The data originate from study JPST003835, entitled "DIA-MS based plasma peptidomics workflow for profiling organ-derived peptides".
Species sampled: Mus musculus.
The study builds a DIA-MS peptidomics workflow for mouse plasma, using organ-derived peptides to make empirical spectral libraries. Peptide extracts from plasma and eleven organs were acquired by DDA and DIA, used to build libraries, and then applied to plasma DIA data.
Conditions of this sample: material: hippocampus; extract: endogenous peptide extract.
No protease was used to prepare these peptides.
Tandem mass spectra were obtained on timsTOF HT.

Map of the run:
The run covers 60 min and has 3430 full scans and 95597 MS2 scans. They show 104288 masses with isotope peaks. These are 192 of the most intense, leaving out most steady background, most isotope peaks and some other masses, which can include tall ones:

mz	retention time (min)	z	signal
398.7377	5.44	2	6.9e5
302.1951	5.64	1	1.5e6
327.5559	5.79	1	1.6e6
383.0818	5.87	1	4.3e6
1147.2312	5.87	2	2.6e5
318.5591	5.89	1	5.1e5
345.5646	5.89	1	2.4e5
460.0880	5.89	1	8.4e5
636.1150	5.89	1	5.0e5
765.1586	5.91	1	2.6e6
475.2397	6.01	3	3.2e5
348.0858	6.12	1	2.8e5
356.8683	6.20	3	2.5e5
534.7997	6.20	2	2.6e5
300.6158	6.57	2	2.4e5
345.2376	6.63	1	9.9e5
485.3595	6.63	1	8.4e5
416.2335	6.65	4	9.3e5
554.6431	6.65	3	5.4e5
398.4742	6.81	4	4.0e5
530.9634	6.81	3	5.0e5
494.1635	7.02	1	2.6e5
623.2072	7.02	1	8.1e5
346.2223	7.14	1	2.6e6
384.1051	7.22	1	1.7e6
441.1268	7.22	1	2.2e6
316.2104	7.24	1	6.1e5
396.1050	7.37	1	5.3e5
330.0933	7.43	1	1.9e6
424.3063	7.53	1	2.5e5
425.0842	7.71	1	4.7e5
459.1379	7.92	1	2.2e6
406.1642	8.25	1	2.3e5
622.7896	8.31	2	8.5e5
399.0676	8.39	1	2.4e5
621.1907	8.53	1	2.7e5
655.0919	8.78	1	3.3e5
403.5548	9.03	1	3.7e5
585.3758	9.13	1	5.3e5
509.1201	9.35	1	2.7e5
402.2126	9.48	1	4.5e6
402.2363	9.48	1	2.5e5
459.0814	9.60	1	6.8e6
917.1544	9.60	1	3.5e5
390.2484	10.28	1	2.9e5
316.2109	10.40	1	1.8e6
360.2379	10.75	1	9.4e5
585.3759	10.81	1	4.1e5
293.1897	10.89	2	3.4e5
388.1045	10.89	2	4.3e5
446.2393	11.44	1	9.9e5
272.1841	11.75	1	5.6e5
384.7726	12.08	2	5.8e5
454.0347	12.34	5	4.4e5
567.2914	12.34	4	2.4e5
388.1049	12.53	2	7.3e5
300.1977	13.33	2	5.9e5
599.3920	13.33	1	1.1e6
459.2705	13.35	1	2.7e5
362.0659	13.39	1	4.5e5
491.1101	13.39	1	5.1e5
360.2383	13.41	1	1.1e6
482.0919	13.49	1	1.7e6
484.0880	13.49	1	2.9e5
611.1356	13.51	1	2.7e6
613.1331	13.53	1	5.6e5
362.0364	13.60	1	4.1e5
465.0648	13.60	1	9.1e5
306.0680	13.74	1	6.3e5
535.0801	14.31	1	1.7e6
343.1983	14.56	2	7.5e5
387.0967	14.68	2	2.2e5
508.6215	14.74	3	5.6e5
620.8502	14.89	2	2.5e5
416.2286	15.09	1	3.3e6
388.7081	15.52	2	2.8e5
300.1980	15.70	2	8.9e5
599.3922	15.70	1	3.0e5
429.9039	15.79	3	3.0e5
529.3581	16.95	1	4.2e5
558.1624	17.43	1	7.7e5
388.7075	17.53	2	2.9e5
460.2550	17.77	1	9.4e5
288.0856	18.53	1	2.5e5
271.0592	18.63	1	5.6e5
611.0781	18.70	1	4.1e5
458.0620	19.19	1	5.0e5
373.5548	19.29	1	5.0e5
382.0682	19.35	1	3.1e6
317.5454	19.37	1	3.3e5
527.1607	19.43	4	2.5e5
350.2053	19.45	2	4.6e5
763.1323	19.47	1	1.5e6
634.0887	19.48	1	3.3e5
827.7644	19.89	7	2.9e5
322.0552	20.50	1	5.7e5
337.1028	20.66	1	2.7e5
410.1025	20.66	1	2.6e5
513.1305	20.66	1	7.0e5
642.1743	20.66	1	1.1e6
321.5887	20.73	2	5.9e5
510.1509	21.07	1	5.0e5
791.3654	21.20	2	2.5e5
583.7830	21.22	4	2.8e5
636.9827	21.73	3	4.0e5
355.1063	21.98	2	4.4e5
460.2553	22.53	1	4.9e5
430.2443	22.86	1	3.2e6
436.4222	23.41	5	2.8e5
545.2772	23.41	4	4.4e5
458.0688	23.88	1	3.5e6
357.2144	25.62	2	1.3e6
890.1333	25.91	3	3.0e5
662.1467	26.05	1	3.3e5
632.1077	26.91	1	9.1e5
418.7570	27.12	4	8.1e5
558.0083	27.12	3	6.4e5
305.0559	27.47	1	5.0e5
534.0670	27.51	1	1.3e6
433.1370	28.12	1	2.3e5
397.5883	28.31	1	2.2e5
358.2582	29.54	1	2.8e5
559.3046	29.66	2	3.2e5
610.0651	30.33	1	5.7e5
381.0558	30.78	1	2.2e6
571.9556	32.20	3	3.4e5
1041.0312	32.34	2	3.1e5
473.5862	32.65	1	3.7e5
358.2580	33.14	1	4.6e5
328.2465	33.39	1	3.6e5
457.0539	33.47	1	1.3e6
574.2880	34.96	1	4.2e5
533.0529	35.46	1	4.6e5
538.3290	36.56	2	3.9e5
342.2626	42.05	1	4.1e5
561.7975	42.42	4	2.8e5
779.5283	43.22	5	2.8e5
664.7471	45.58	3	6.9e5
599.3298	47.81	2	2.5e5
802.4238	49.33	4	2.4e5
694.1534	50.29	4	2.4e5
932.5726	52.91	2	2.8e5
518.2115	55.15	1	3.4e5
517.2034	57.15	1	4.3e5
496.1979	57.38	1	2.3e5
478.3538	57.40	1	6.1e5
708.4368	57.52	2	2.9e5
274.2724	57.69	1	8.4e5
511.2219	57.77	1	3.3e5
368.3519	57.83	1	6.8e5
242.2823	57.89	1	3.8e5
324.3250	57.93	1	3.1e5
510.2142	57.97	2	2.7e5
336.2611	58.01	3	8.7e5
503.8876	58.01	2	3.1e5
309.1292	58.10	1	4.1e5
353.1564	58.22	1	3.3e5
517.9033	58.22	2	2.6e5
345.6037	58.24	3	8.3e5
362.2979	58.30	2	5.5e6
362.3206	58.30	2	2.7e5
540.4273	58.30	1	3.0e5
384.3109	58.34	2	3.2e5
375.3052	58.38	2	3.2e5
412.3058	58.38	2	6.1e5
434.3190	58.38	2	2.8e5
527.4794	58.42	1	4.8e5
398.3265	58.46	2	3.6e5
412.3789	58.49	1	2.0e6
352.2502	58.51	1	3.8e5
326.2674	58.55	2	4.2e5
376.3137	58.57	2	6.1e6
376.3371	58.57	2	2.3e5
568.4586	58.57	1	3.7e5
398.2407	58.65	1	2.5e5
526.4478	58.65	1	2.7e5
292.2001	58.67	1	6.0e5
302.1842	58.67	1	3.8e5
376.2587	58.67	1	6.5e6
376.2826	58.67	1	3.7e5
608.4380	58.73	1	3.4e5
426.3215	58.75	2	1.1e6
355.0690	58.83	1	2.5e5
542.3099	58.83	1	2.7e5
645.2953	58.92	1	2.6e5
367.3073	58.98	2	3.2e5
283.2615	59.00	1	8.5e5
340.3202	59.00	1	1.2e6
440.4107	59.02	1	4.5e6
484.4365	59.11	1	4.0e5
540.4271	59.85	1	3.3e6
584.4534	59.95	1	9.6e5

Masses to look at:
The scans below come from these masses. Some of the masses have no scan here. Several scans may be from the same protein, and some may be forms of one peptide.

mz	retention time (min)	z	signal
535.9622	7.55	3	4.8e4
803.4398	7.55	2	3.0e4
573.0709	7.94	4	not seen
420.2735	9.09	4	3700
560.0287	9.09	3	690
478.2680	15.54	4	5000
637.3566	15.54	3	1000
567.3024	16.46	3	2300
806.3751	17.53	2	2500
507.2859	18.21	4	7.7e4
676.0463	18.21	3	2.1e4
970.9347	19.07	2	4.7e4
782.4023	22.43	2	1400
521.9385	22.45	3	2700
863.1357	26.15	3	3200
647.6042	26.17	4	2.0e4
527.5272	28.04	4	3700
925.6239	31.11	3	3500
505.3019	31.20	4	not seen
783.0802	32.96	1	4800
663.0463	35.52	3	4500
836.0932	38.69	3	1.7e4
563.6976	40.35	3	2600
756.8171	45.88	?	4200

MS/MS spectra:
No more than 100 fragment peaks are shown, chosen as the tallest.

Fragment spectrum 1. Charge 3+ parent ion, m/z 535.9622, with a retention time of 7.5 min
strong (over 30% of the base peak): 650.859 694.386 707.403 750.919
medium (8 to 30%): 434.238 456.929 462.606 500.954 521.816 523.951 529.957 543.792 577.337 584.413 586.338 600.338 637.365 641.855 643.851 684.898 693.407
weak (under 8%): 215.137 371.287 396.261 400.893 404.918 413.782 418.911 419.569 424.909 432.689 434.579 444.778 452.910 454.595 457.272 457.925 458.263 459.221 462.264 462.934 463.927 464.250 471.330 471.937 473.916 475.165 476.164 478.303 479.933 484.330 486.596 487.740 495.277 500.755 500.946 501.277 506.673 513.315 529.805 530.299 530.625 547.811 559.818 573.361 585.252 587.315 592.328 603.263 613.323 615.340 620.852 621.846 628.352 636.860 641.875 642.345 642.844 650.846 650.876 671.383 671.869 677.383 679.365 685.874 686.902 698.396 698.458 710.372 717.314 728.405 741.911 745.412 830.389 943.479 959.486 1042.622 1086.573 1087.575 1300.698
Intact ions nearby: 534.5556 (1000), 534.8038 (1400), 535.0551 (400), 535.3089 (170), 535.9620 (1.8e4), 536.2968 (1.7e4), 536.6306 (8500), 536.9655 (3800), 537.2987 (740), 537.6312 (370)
Fragment annotation: b2 +TL = 215.137; b4 +KK = 471.330; b5 +L = 584.413; b6 +N = 698.458; b7^2+ +K = 413.782; b9 +TD = 1042.622; b9^2+ = 521.816; b10^2+ +E = 586.338; b11 +E = 1300.698; b11^2+ = 650.859; b12^2+ +I = 707.403; b13^2+ +S = 750.919; b10-H2O^2+ = 577.337; b11-H2O^2+ = 641.855; b11-NH3^2+ = 642.345; b12-H2O^2+ = 698.396; b13-H2O^2+ = 741.911; parent-H2O^3+ = 529.957; int(NKTD) = 459.221; int(TDEE) = 475.165; b11-NH3^2+ isotope = 642.844
Peptide call: TLKKLNKTDEEISS, probability 99%
Source protein: Syntaxin-binding protein 1 (Stxbp1, O08599)

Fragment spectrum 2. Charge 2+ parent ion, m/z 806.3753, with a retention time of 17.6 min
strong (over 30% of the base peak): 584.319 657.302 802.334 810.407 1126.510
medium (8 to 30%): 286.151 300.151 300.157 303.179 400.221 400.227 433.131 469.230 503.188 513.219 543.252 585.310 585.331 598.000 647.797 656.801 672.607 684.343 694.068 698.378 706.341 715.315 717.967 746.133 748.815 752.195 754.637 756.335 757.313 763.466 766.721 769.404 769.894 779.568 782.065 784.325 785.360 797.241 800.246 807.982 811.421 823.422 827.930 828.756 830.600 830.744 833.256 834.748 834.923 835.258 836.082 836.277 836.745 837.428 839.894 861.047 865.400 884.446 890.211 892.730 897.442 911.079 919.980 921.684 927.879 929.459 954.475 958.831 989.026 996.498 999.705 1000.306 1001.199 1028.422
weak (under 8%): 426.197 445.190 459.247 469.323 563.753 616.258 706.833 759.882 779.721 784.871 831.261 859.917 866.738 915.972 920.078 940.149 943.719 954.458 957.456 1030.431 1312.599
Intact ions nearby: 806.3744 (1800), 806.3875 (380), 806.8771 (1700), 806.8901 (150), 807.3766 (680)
Fragment annotation: y2 +RE-(amid) = 303.179; y3 +P = 400.227; y5 +PS = 584.319; y7 +PE = 810.407; y8 +S = 897.442; y9 +G = 954.458; y11 +GD = 1126.510; y11^2+ = 563.753; y12 +W = 1312.599; y12^2+ = 656.801; y13^2+ +V = 706.341; b3 +EAV = 300.157; b5 +WG = 543.252; b7 +DG = 715.315; b8 +S = 802.334; b10 +PE = 1028.422; y2-NH3 = 286.151; y9-NH3^2+ = 469.230; y12-H2O^2+ = 647.797; b8-H2O = 784.325
Peptide call: EAVWGDGSPEPSPRE-(amid), probability 99%
Source protein: Pro-opiomelanocortin (Pomc, P01193)

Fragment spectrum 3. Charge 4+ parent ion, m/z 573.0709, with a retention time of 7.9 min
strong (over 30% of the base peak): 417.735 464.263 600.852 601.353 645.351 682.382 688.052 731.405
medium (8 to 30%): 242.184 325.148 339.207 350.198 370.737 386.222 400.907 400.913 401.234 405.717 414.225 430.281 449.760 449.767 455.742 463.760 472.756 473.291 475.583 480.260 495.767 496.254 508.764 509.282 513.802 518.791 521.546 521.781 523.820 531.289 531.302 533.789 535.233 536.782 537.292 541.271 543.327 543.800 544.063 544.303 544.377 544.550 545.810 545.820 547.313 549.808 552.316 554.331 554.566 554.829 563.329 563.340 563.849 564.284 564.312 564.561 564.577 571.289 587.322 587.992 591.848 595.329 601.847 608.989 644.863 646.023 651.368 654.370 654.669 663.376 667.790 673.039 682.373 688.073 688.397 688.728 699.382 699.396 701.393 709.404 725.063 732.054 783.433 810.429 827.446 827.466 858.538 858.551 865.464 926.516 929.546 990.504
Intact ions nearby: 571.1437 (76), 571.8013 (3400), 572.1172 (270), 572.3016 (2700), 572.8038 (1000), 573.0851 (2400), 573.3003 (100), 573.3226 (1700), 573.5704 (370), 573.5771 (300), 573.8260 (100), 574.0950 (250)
Fragment annotation: y5 = 544.377; y8 +GEK = 858.538; y9^2+ +S = 473.291; y10^2+ +T = 523.820; y11^2+ +G = 552.316; y12^2+ +P = 600.852; y12^3+ = 400.907; y13^2+ +Y = 682.382; y17^3+ = 564.312; y19^3+ +SR = 645.351; y20^3+ +K = 688.052; b8 = 827.446; b8^2+ = 414.225; b9 +V = 926.516; b9^2+ = 463.760; y11-H2O^2+ = 543.327; y12-H2O^2+ = 591.848; b3-NH3 = 339.207; b8-NH3 = 810.429; b8-NH3^2+ = 405.717; b10-NH3^2+ = 536.782; y12^2+ isotope = 601.353
Peptide call: VQKSRNGGVYPGTSGEKKLKVG, probability 99%
Source protein: Potassium voltage-gated channel subfamily KQT member 2 (Kcnq2, Q9Z351)

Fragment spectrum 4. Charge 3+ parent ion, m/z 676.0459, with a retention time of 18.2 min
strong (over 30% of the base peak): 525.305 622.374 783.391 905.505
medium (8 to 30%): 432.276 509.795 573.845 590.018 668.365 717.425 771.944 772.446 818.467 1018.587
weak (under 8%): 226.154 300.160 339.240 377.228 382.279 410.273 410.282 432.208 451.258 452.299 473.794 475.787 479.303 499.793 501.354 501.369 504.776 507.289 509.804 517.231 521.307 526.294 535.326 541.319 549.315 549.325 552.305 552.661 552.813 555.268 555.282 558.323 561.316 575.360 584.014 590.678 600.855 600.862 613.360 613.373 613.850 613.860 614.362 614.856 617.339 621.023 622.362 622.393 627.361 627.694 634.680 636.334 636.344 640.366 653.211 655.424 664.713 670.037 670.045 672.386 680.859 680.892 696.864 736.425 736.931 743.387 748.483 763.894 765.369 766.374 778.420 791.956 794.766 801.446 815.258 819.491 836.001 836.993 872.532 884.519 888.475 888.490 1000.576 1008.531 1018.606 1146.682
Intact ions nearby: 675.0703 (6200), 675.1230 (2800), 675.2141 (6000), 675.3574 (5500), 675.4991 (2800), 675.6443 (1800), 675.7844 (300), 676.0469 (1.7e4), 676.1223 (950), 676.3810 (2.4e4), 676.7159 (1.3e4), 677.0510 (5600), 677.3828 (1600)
Fragment annotation: y4 = 501.354; y6 +TD = 717.425; y7 +T = 818.467; y8 +S = 905.505; y9 +L = 1018.587; y9^2+ = 509.795; y10 +K = 1146.682; y10^2+ = 573.845; y11^2+ +P = 622.374; y13^2+ +ID = 736.425; y14^2+ +A = 771.944; y15^2+ +K = 836.001; y16^2+ +P = 884.519; y16^3+ = 590.018; b5 = 555.282; b6 +I = 668.365; b7 +D = 783.391; b9 +PK = 1008.531; b9^2+ = 504.776; b10^2+ +L = 561.316; y7-NH3 = 801.446; y8-NH3 = 888.475; y9-H2O = 1000.576; y11-H2O^2+ = 613.373; y11-NH3^2+ = 613.860; b7-H2O = 765.369; b7-NH3 = 766.374; b8-NH3^2+ = 432.208; b10-H2O^2+ = 552.305; b13-H2O^2+ = 696.864; a6 = 640.366; parent-H2O^3+ = 670.037; int(PK) = 226.154; int(PKL) = 339.240; int(PKAI) = 410.273; int(PKAID) = 525.305; y13^2+ isotope = 736.931; y14^2+ isotope = 772.446
Peptide call: (ac)-SEPKAIDPKLSTTDRVVK, probability 99%
Source protein: Protein phosphatase 3 catalytic subunit alpha (Ppp3ca, P63328)

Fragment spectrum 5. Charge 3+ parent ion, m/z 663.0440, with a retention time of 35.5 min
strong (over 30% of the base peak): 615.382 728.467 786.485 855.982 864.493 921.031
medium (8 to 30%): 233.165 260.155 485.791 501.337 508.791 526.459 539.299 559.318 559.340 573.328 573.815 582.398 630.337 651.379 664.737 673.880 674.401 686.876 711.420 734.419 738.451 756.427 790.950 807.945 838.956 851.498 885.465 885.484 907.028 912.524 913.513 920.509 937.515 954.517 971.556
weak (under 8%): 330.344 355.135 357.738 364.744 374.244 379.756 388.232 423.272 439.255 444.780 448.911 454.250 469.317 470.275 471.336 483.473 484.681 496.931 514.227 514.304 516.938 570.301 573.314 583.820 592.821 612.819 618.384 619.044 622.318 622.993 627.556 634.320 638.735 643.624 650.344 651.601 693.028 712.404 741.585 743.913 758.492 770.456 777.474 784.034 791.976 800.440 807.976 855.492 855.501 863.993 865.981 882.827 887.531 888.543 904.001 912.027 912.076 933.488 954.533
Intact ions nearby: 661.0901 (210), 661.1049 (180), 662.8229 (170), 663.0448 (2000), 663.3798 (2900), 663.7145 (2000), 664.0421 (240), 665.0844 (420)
Fragment annotation: y2 +IQ = 260.155; y4 +KL = 501.337; y5 +N = 615.382; y6 +L = 728.467; y8 +EN = 971.556; y15^2+ = 863.993; y16^2+ +F = 937.515; b3 +IFL = 374.244; b7 = 786.485; b8 +T = 887.531; b9^2+ +E = 508.791; b10^2+ +E = 573.314; b11^2+ +N = 630.337; b12^2+ +L = 686.876; b14^2+ +NK = 807.945; b15^2+ +L = 864.493; b16^2+ +I = 921.031; y8-NH3 = 954.533; y10-NH3^2+ = 592.821; b15-H2O^2+ = 855.492; b15-NH3^2+ = 855.982; b16-H2O^2+ = 912.027; b16-NH3^2+ = 912.524; a2 = 233.165; a7 = 758.492; int(NLNK) = 470.275
Peptide call: IFLKNGITEENLNKLIQ, probability 99%
Source protein: Syntaxin-binding protein 1 (Stxbp1, O08599)

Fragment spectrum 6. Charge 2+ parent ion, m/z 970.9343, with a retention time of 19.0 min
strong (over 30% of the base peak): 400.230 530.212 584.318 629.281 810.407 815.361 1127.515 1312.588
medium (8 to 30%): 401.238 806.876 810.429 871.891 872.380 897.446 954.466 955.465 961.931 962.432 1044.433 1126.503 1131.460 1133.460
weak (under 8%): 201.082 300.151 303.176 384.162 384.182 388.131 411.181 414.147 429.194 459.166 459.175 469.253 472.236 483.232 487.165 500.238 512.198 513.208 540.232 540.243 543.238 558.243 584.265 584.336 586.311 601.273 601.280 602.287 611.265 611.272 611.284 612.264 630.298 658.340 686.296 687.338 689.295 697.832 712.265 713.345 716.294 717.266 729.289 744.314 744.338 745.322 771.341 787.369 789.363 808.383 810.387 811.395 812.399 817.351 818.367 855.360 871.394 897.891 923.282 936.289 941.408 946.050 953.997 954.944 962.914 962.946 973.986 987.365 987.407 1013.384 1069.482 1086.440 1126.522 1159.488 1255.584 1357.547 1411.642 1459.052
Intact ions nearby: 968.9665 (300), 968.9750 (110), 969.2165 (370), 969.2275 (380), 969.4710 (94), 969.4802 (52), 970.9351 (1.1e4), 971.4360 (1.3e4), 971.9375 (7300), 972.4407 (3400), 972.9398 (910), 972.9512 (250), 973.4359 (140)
Relative to scan 2, this peptide measures about 329.12 Da heavier. The peaks in common include scan 2's y2, y3, y5, y7, y8, y9, y11 and y12. Shifted by that mass: scan 2's b3 to 629.281 (b6 here), b5 to 872.380 (b8 here), b7 to 1044.433 (b10 here), b8 to 1131.460 (b11 here), b10 to 1357.547 (b13 here).
Fragment annotation: y2 +RE-(amid) = 303.176; y3 +P = 400.230; y5 +PS = 584.318; y6 +E = 713.345; y7 +P = 810.407; y8 +S = 897.446; y9 +G = 954.466; y10 +D = 1069.482; y11 +G = 1126.503; y12 +W = 1312.588; y13 +V = 1411.642; b4 = 459.175; b5 +A = 530.212; b6 +V = 629.281; b7 +W = 815.361; b8 +G = 872.380; b9 +D = 987.407; b10 +G = 1044.433; b11 +S = 1131.460; b13 +PE = 1357.547; b17^2+ = 897.891; y4-H2O = 469.253; y13-NH3^2+ = 697.832; b5-H2O = 512.198; b6-H2O = 611.265; a6 = 601.280; parent-H2O^2+ = 961.931; parent-NH3^2+ = 962.432; y9 isotope = 955.465
Peptide call: AEEEAVWGDGSPEPSPRE-(amid), probability 99%
Source protein: Pro-opiomelanocortin (Pomc, P01193)

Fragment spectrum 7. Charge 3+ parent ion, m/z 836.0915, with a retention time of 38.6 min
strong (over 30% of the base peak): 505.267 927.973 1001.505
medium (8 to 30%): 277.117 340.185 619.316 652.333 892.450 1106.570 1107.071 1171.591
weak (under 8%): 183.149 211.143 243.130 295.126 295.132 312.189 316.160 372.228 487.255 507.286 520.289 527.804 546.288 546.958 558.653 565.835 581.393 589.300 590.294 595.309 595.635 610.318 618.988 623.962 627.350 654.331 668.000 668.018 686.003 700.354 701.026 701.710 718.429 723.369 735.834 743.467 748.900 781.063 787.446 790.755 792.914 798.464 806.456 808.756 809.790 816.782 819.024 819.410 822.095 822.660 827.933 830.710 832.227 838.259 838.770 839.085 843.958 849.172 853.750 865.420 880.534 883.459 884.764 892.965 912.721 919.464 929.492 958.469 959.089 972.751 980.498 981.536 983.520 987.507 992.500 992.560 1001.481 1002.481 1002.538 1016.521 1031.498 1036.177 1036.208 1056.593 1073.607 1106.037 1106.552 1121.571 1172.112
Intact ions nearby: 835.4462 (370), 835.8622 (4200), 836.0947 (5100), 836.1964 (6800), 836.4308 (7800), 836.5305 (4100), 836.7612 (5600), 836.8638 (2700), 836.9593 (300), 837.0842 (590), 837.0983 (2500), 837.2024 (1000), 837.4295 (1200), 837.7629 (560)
Fragment annotation: y2 +EF = 295.132; y4 +PL = 505.267; y5 +F = 652.333; y6 +A = 723.369; b6 = 743.467; b6^2+ = 372.228; b11^2+ = 627.350; b13^2+ +NE = 748.900; b15^2+ +SA = 827.933; b16^2+ +E = 892.450; b17^2+ +A = 927.973; b18^2+ +F = 1001.505; b20^2+ +PL = 1106.570; y2-H2O = 277.117; y4-H2O = 487.255; b15-NH3^2+ = 819.410; b16-H2O^2+ = 883.459; b17-NH3^2+ = 919.464; b18-H2O^2+ = 992.500; int(PL-CO) = 183.149; int(PL) = 211.143; int(PLE) = 340.185; b20^2+ isotope = 1107.071
Peptide call: RPVKVYPNVAENESAEAFPLEF, probability 90%
Source protein: Pro-opiomelanocortin (Pomc, P01193)

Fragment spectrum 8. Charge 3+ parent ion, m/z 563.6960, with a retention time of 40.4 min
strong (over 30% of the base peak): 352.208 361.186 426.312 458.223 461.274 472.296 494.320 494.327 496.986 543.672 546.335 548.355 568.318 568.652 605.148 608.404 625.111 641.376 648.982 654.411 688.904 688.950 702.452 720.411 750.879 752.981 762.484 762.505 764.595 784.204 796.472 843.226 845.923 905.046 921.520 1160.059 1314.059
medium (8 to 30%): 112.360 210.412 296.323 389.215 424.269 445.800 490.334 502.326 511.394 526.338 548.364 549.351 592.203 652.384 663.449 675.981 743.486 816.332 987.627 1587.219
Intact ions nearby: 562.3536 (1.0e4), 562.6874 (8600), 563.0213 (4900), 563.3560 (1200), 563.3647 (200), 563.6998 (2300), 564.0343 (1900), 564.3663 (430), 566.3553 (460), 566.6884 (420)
Fragment annotation: y4 = 548.355; y6 +TL = 762.484; y7^2+ +K = 445.800; y8 +P = 987.627; y8^2+ = 494.320; y12^2+ = 752.981; y12^3+ = 502.326; b4 = 426.312; b6 +LY = 702.452
Peptide call: ALKILYPKTLFLLR, probability 99%
Source protein: Protein phosphatase 3 catalytic subunit alpha (Ppp3ca, P63328)

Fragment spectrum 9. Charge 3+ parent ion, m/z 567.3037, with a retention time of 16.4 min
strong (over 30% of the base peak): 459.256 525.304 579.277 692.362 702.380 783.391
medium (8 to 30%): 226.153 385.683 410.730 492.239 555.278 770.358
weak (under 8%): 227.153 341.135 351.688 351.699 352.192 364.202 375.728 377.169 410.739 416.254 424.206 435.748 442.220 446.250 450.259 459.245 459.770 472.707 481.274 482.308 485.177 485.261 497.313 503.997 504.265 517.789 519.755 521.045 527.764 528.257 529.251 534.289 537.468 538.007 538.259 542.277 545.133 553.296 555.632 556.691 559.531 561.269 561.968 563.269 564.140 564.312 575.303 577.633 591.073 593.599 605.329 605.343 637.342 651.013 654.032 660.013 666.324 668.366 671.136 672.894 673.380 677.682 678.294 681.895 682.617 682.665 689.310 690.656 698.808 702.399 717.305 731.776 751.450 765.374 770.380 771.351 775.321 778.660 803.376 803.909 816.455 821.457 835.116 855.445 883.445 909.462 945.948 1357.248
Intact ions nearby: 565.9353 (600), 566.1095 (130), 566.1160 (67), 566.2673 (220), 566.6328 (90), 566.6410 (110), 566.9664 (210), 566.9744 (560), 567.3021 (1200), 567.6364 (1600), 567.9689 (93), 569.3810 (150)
Compared with scan 4, the neutral mass is about 326.23 Da lighter. Shared peaks include scan 4's b5, b6 and b7. Shifted by that mass, divided by the ion's charge: scan 4's y7 to 492.239 (y4 here), y8 to 579.277 (y5 here), y9 to 692.362 (y6 here), y10^2+ to 410.730 (y7^2+ here), y11^2+ to 459.256 (y8^2+ here).
Fragment annotation: y4 = 492.239; y5 +S = 579.277; y6 +L = 692.362; y7^2+ +K = 410.730; y8^2+ +P = 459.256; y13^3+ = 481.274; b5 = 555.278; b6 +I = 668.366; b7 +D = 783.391; y5-H2O = 561.269; y8-H2O^2+ = 450.259; y10-H2O^2+ = 564.312; b5-NH3 = 538.259; b7-H2O = 765.374; int(PKAID) = 525.304
Peptide call: (ac)-SEPKAIDPKLSTTDR, probability 99%
Source protein: Protein phosphatase 3 catalytic subunit alpha (Ppp3ca, P63328)

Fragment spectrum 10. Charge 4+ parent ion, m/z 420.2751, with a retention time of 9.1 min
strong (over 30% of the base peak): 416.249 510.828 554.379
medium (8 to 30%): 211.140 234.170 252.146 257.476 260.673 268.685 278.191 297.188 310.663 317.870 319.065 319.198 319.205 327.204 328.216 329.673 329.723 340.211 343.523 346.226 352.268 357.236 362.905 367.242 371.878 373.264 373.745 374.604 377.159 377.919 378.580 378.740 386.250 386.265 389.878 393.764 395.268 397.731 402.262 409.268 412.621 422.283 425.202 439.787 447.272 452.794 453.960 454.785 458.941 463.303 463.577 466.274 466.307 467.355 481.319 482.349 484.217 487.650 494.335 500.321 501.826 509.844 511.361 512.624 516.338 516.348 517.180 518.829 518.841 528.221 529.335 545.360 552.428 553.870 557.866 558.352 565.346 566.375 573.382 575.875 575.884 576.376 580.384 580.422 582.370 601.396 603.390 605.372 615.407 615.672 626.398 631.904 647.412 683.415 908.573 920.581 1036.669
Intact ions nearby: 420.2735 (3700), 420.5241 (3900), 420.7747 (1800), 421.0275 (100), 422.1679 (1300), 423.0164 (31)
Fragment annotation: y3 +TKA = 319.198; y4 +P = 416.249; y5 +L = 529.335; b3 +TKR = 386.250; b5 +PV = 582.370; b6 +T = 683.415; b8 +PK = 908.573; b8^2+ = 454.785; b9 +K = 1036.669; b9^2+ = 518.841; b9^3+ = 346.226; b12^3+ +LLP = 453.960; b13^3+ +T = 487.650; b4-NH3 = 466.274; b5-NH3 = 565.346; b10-H2O^2+ = 566.375; a5 = 554.379; int(TPK) = 327.204; int(PKKLL) = 580.422
Peptide call: TKRPVTPKKLLPTKA, probability 99%
Source protein: Calmodulin-regulated spectrin-associated protein 2 (Camsap2, Q8C1B1)

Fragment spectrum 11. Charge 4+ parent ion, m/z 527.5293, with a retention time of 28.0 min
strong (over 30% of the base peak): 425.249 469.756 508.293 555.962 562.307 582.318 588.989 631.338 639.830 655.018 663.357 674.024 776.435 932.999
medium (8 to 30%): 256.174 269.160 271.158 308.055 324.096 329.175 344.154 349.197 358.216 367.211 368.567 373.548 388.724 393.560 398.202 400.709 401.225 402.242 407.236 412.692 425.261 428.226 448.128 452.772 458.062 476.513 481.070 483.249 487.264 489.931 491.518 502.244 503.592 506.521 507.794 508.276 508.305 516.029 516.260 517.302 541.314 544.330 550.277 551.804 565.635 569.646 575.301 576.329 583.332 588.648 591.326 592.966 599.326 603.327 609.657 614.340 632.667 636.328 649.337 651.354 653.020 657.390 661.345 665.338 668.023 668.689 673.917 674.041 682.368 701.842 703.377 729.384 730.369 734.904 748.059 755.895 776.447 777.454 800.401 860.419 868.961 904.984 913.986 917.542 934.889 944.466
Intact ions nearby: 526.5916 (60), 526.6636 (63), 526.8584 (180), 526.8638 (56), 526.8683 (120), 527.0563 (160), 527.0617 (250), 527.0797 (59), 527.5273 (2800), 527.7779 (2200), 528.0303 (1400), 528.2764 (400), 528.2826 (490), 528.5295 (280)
Fragment annotation: y2 +LH = 269.160; y4 +GV = 425.249; y5 +H = 562.307; y6 +T = 663.357; y7 +L = 776.447; y7^2+ = 388.724; y8^2+ +K = 452.772; y10^2+ +MQ = 582.318; y11^2+ +D = 639.830; y13^3+ +MV = 503.592; y15^3+ +VR = 588.648; y16^3+ +Q = 631.338; y17^3+ +A = 655.018; y17^4+ = 491.518; y18^3+ +G = 674.024; b4 = 344.154; b6 +VR = 599.326; b7 +M = 730.369; b9 +VD = 944.466; b18^3+ = 651.354; y9-H2O^2+ = 507.794; y9-NH3^2+ = 508.293; int(RMVD) = 502.244
Peptide call: SGAQVRMVDMQKLTHGVLH, probability 99%
Source protein: 5'-3' exonuclease PLD3 (Pld3, O35405)

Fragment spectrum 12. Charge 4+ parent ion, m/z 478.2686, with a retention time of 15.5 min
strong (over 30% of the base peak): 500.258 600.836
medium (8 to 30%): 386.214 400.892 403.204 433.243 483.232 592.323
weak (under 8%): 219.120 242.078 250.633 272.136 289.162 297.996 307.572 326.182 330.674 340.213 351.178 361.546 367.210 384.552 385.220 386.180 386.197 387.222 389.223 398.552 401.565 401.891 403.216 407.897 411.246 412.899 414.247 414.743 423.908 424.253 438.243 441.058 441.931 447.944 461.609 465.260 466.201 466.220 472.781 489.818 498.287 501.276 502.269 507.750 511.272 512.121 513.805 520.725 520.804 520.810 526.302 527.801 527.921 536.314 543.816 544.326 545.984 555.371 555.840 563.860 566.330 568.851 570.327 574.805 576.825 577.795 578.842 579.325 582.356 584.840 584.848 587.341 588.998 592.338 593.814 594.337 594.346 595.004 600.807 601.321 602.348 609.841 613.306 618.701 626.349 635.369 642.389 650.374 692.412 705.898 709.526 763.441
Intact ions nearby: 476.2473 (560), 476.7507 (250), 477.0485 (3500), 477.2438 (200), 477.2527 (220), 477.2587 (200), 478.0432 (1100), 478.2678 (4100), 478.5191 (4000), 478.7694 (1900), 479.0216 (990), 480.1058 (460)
Fragment annotation: y2 +RN = 289.162; y4 +GG = 403.204; y5 +P = 500.258; y5^2+ = 250.633; y11^3+ = 407.897; y15^3+ = 594.337; b8^2+ = 543.816; b9^2+ +N = 600.836; b9^3+ = 400.892; b10^3+ +P = 433.243; b11^2+ +L = 705.898; y2-NH3 = 272.136; y4-NH3 = 386.180; y5-NH3 = 483.232; b9-NH3^2+ = 592.323
Peptide call: (ac)-SQFKRQRINPLPGGRN, probability 99%
Source protein: Cell cycle and apoptosis regulator protein 2 (Ccar2, Q8VDP4)

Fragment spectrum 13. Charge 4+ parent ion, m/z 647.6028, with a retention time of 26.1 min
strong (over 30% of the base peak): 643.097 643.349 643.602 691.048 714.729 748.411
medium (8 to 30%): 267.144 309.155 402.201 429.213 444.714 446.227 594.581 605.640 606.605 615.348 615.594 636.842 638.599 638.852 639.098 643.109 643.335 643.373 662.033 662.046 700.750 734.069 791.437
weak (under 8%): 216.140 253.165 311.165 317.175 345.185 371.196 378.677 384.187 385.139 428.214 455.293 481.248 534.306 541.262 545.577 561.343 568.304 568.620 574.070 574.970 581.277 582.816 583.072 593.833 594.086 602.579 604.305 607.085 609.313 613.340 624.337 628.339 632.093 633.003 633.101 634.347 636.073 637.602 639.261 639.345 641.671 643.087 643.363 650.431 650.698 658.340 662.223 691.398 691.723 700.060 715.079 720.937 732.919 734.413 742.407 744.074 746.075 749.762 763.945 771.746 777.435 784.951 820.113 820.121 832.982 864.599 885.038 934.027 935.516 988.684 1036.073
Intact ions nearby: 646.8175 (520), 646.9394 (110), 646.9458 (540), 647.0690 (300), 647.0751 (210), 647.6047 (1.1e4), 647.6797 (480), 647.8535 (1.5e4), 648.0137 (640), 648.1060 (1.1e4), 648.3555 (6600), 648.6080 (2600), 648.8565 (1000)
Fragment annotation: y13^2+ = 784.951; y14^3+ +I = 561.343; y17^3+ +TNS = 662.046; y18^2+ +S = 1036.073; y18^3+ = 691.048; y19^3+ +A = 714.729; y20^3+ +T = 748.411; y22^3+ +SK = 820.121; y22^4+ = 615.348; b4 = 446.227; b6 +AS = 604.305; b16^3+ = 568.304; y14-NH3^2+ = 832.982; b4-H2O = 428.214; b9-H2O^2+ = 444.714; parent-H2O^4+ = 643.097; parent-NH3^4+ = 643.349; y22^4+ isotope = 615.594; parent-NH3^4+ isotope = 643.602
Peptide call: (ac)-SSKTASTNSIAQARRTVQQLRLE, probability 90%
Source protein: Guanine nucleotide-binding protein G(I)/G(S)/G(O) subunit gamma-12 (Gng12, Q9DAS9)

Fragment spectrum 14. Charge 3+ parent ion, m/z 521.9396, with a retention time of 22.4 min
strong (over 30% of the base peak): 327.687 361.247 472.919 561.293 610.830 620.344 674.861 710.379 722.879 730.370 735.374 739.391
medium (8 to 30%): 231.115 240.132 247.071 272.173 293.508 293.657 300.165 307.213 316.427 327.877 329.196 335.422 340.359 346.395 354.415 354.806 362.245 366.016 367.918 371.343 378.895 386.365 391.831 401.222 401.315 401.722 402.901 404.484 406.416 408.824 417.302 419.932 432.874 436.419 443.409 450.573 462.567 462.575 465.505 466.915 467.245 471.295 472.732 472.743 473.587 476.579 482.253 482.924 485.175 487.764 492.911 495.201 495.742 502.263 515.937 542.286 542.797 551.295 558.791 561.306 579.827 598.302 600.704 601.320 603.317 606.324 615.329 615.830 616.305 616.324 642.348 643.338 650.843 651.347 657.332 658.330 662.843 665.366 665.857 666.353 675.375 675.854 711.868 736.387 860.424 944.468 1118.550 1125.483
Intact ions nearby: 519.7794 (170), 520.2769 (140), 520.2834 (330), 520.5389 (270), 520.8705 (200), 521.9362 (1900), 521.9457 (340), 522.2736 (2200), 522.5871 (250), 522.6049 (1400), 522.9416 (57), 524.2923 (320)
Fragment annotation: y3 +KLT = 361.247; y5 +MQ = 620.344; y6 +D = 735.374; y9^2+ +RMV = 561.293; y10^2+ +V = 610.830; y11^2+ +Q = 674.861; y12^2+ +A = 710.379; b6^2+ = 300.165; b7 +M = 730.370; b9 +VD = 944.468; b9^2+ = 472.732; b13^2+ = 722.879; y4-H2O = 471.295; y5-NH3 = 603.317; y11-H2O^2+ = 665.857; y11-NH3^2+ = 666.353; b12-H2O^2+ = 657.332; parent-H2O^3+ = 515.937
Peptide call: SGAQVRMVDMQKLT, probability 99%
Source protein: 5'-3' exonuclease PLD3 (Pld3, O35405)

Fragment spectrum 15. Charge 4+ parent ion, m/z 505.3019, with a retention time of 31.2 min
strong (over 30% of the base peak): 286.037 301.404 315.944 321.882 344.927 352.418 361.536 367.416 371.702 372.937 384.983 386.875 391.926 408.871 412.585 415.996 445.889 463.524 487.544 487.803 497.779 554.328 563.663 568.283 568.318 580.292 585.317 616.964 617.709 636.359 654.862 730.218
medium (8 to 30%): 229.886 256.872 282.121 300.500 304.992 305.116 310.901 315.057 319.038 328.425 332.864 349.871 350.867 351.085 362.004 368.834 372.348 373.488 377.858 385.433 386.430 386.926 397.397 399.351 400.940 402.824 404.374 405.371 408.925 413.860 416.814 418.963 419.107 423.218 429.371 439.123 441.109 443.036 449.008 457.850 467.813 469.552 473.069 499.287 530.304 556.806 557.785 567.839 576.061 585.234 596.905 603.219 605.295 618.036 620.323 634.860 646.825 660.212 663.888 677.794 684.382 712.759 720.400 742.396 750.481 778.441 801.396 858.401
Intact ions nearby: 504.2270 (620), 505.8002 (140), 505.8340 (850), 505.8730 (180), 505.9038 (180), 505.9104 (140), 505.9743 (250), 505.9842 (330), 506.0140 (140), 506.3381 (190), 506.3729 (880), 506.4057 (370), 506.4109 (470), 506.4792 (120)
Fragment annotation: y6 = 742.396; y6^2+ = 371.702; y9^2+ +EKI = 556.806; y10^2+ +G = 585.317; y11^2+ +V = 634.860; y12^2+ +V = 684.382; b8 = 750.481
Peptide call: APIGLKAVVGEKIMHDVIK, probability 90%
Source protein: Syntaxin-binding protein 1 (Stxbp1, O08599)

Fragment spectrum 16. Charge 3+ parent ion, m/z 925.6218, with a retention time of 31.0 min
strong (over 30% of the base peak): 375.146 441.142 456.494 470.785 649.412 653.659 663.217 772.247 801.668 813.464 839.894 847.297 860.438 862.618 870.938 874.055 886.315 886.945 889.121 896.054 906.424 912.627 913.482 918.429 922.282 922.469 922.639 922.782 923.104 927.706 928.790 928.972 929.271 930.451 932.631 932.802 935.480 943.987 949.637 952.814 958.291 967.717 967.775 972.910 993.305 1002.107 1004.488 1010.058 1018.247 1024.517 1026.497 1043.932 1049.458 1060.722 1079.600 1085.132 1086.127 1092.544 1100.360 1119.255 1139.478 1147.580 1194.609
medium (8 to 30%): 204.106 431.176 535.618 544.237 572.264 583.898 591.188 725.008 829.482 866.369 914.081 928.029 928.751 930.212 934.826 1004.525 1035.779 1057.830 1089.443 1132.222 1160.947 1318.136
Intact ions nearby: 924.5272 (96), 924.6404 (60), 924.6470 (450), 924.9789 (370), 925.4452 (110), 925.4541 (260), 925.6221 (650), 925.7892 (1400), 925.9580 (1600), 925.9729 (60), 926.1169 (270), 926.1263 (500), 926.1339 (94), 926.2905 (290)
Fragment annotation: no ion series assigned
Peptide call: no reliable match

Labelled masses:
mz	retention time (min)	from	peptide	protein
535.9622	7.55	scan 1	TLKKLNKTDEEISS	Stxbp1
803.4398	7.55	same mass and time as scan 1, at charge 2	TLKKLNKTDEEISS	Stxbp1
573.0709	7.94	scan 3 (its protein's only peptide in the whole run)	VQKSRNGGVYPGTSGEKKLKVG	Kcnq2 (rests on one peptide)
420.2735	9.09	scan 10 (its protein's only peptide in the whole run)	TKRPVTPKKLLPTKA	Camsap2 (rests on one peptide)
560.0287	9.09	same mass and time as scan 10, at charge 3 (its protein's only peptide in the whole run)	TKRPVTPKKLLPTKA	Camsap2 (rests on one peptide)
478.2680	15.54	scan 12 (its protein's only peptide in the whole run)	(ac)-SQFKRQRINPLPGGRN	Ccar2 (rests on one peptide)
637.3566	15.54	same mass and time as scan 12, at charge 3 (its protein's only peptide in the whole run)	(ac)-SQFKRQRINPLPGGRN	Ccar2 (rests on one peptide)
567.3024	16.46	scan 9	(ac)-SEPKAIDPKLSTTDR	Ppp3ca
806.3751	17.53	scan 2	EAVWGDGSPEPSPRE-(amid)	Pomc
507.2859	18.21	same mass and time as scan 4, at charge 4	(ac)-SEPKAIDPKLSTTDRVVK	Ppp3ca
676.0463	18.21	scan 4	(ac)-SEPKAIDPKLSTTDRVVK	Ppp3ca
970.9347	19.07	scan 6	AEEEAVWGDGSPEPSPRE-(amid)	Pomc
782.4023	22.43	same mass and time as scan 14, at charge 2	SGAQVRMVDMQKLT	Pld3
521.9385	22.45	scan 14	SGAQVRMVDMQKLT	Pld3
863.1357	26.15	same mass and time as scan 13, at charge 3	(ac)-SSKTASTNSIAQARRTVQQLRLE	Gng12
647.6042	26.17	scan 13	(ac)-SSKTASTNSIAQARRTVQQLRLE	Gng12
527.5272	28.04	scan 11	SGAQVRMVDMQKLTHGVLH	Pld3
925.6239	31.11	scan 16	unknown	-
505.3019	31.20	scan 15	APIGLKAVVGEKIMHDVIK	Stxbp1
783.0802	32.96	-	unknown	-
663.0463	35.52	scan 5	IFLKNGITEENLNKLIQ	Stxbp1
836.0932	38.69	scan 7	RPVKVYPNVAENESAEAFPLEF	Pomc
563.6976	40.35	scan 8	ALKILYPKTLFLLR	Ppp3ca
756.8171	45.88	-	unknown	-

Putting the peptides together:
- Scans 1, 5 and 15: 3 peptides of Syntaxin-binding protein 1 (Stxbp1, O08599). These scans cover residues 2-20, 412-428 and 581-594 of its 594 residues.
- Scans 2, 6 and 7: 3 peptides of Pro-opiomelanocortin (Pomc, P01193). These scans cover residues 103-120 and 141-162 of its 235 residues.
- Scans 4, 8 and 9: 3 peptides of Protein phosphatase 3 catalytic subunit alpha (Ppp3ca, P63328). These scans cover residues 2-19 and 135-148 of its 521 residues.
- Scans 11 and 14: 2 peptides of 5'-3' exonuclease PLD3 (Pld3, O35405). These scans cover residues 181-199 of its 488 residues.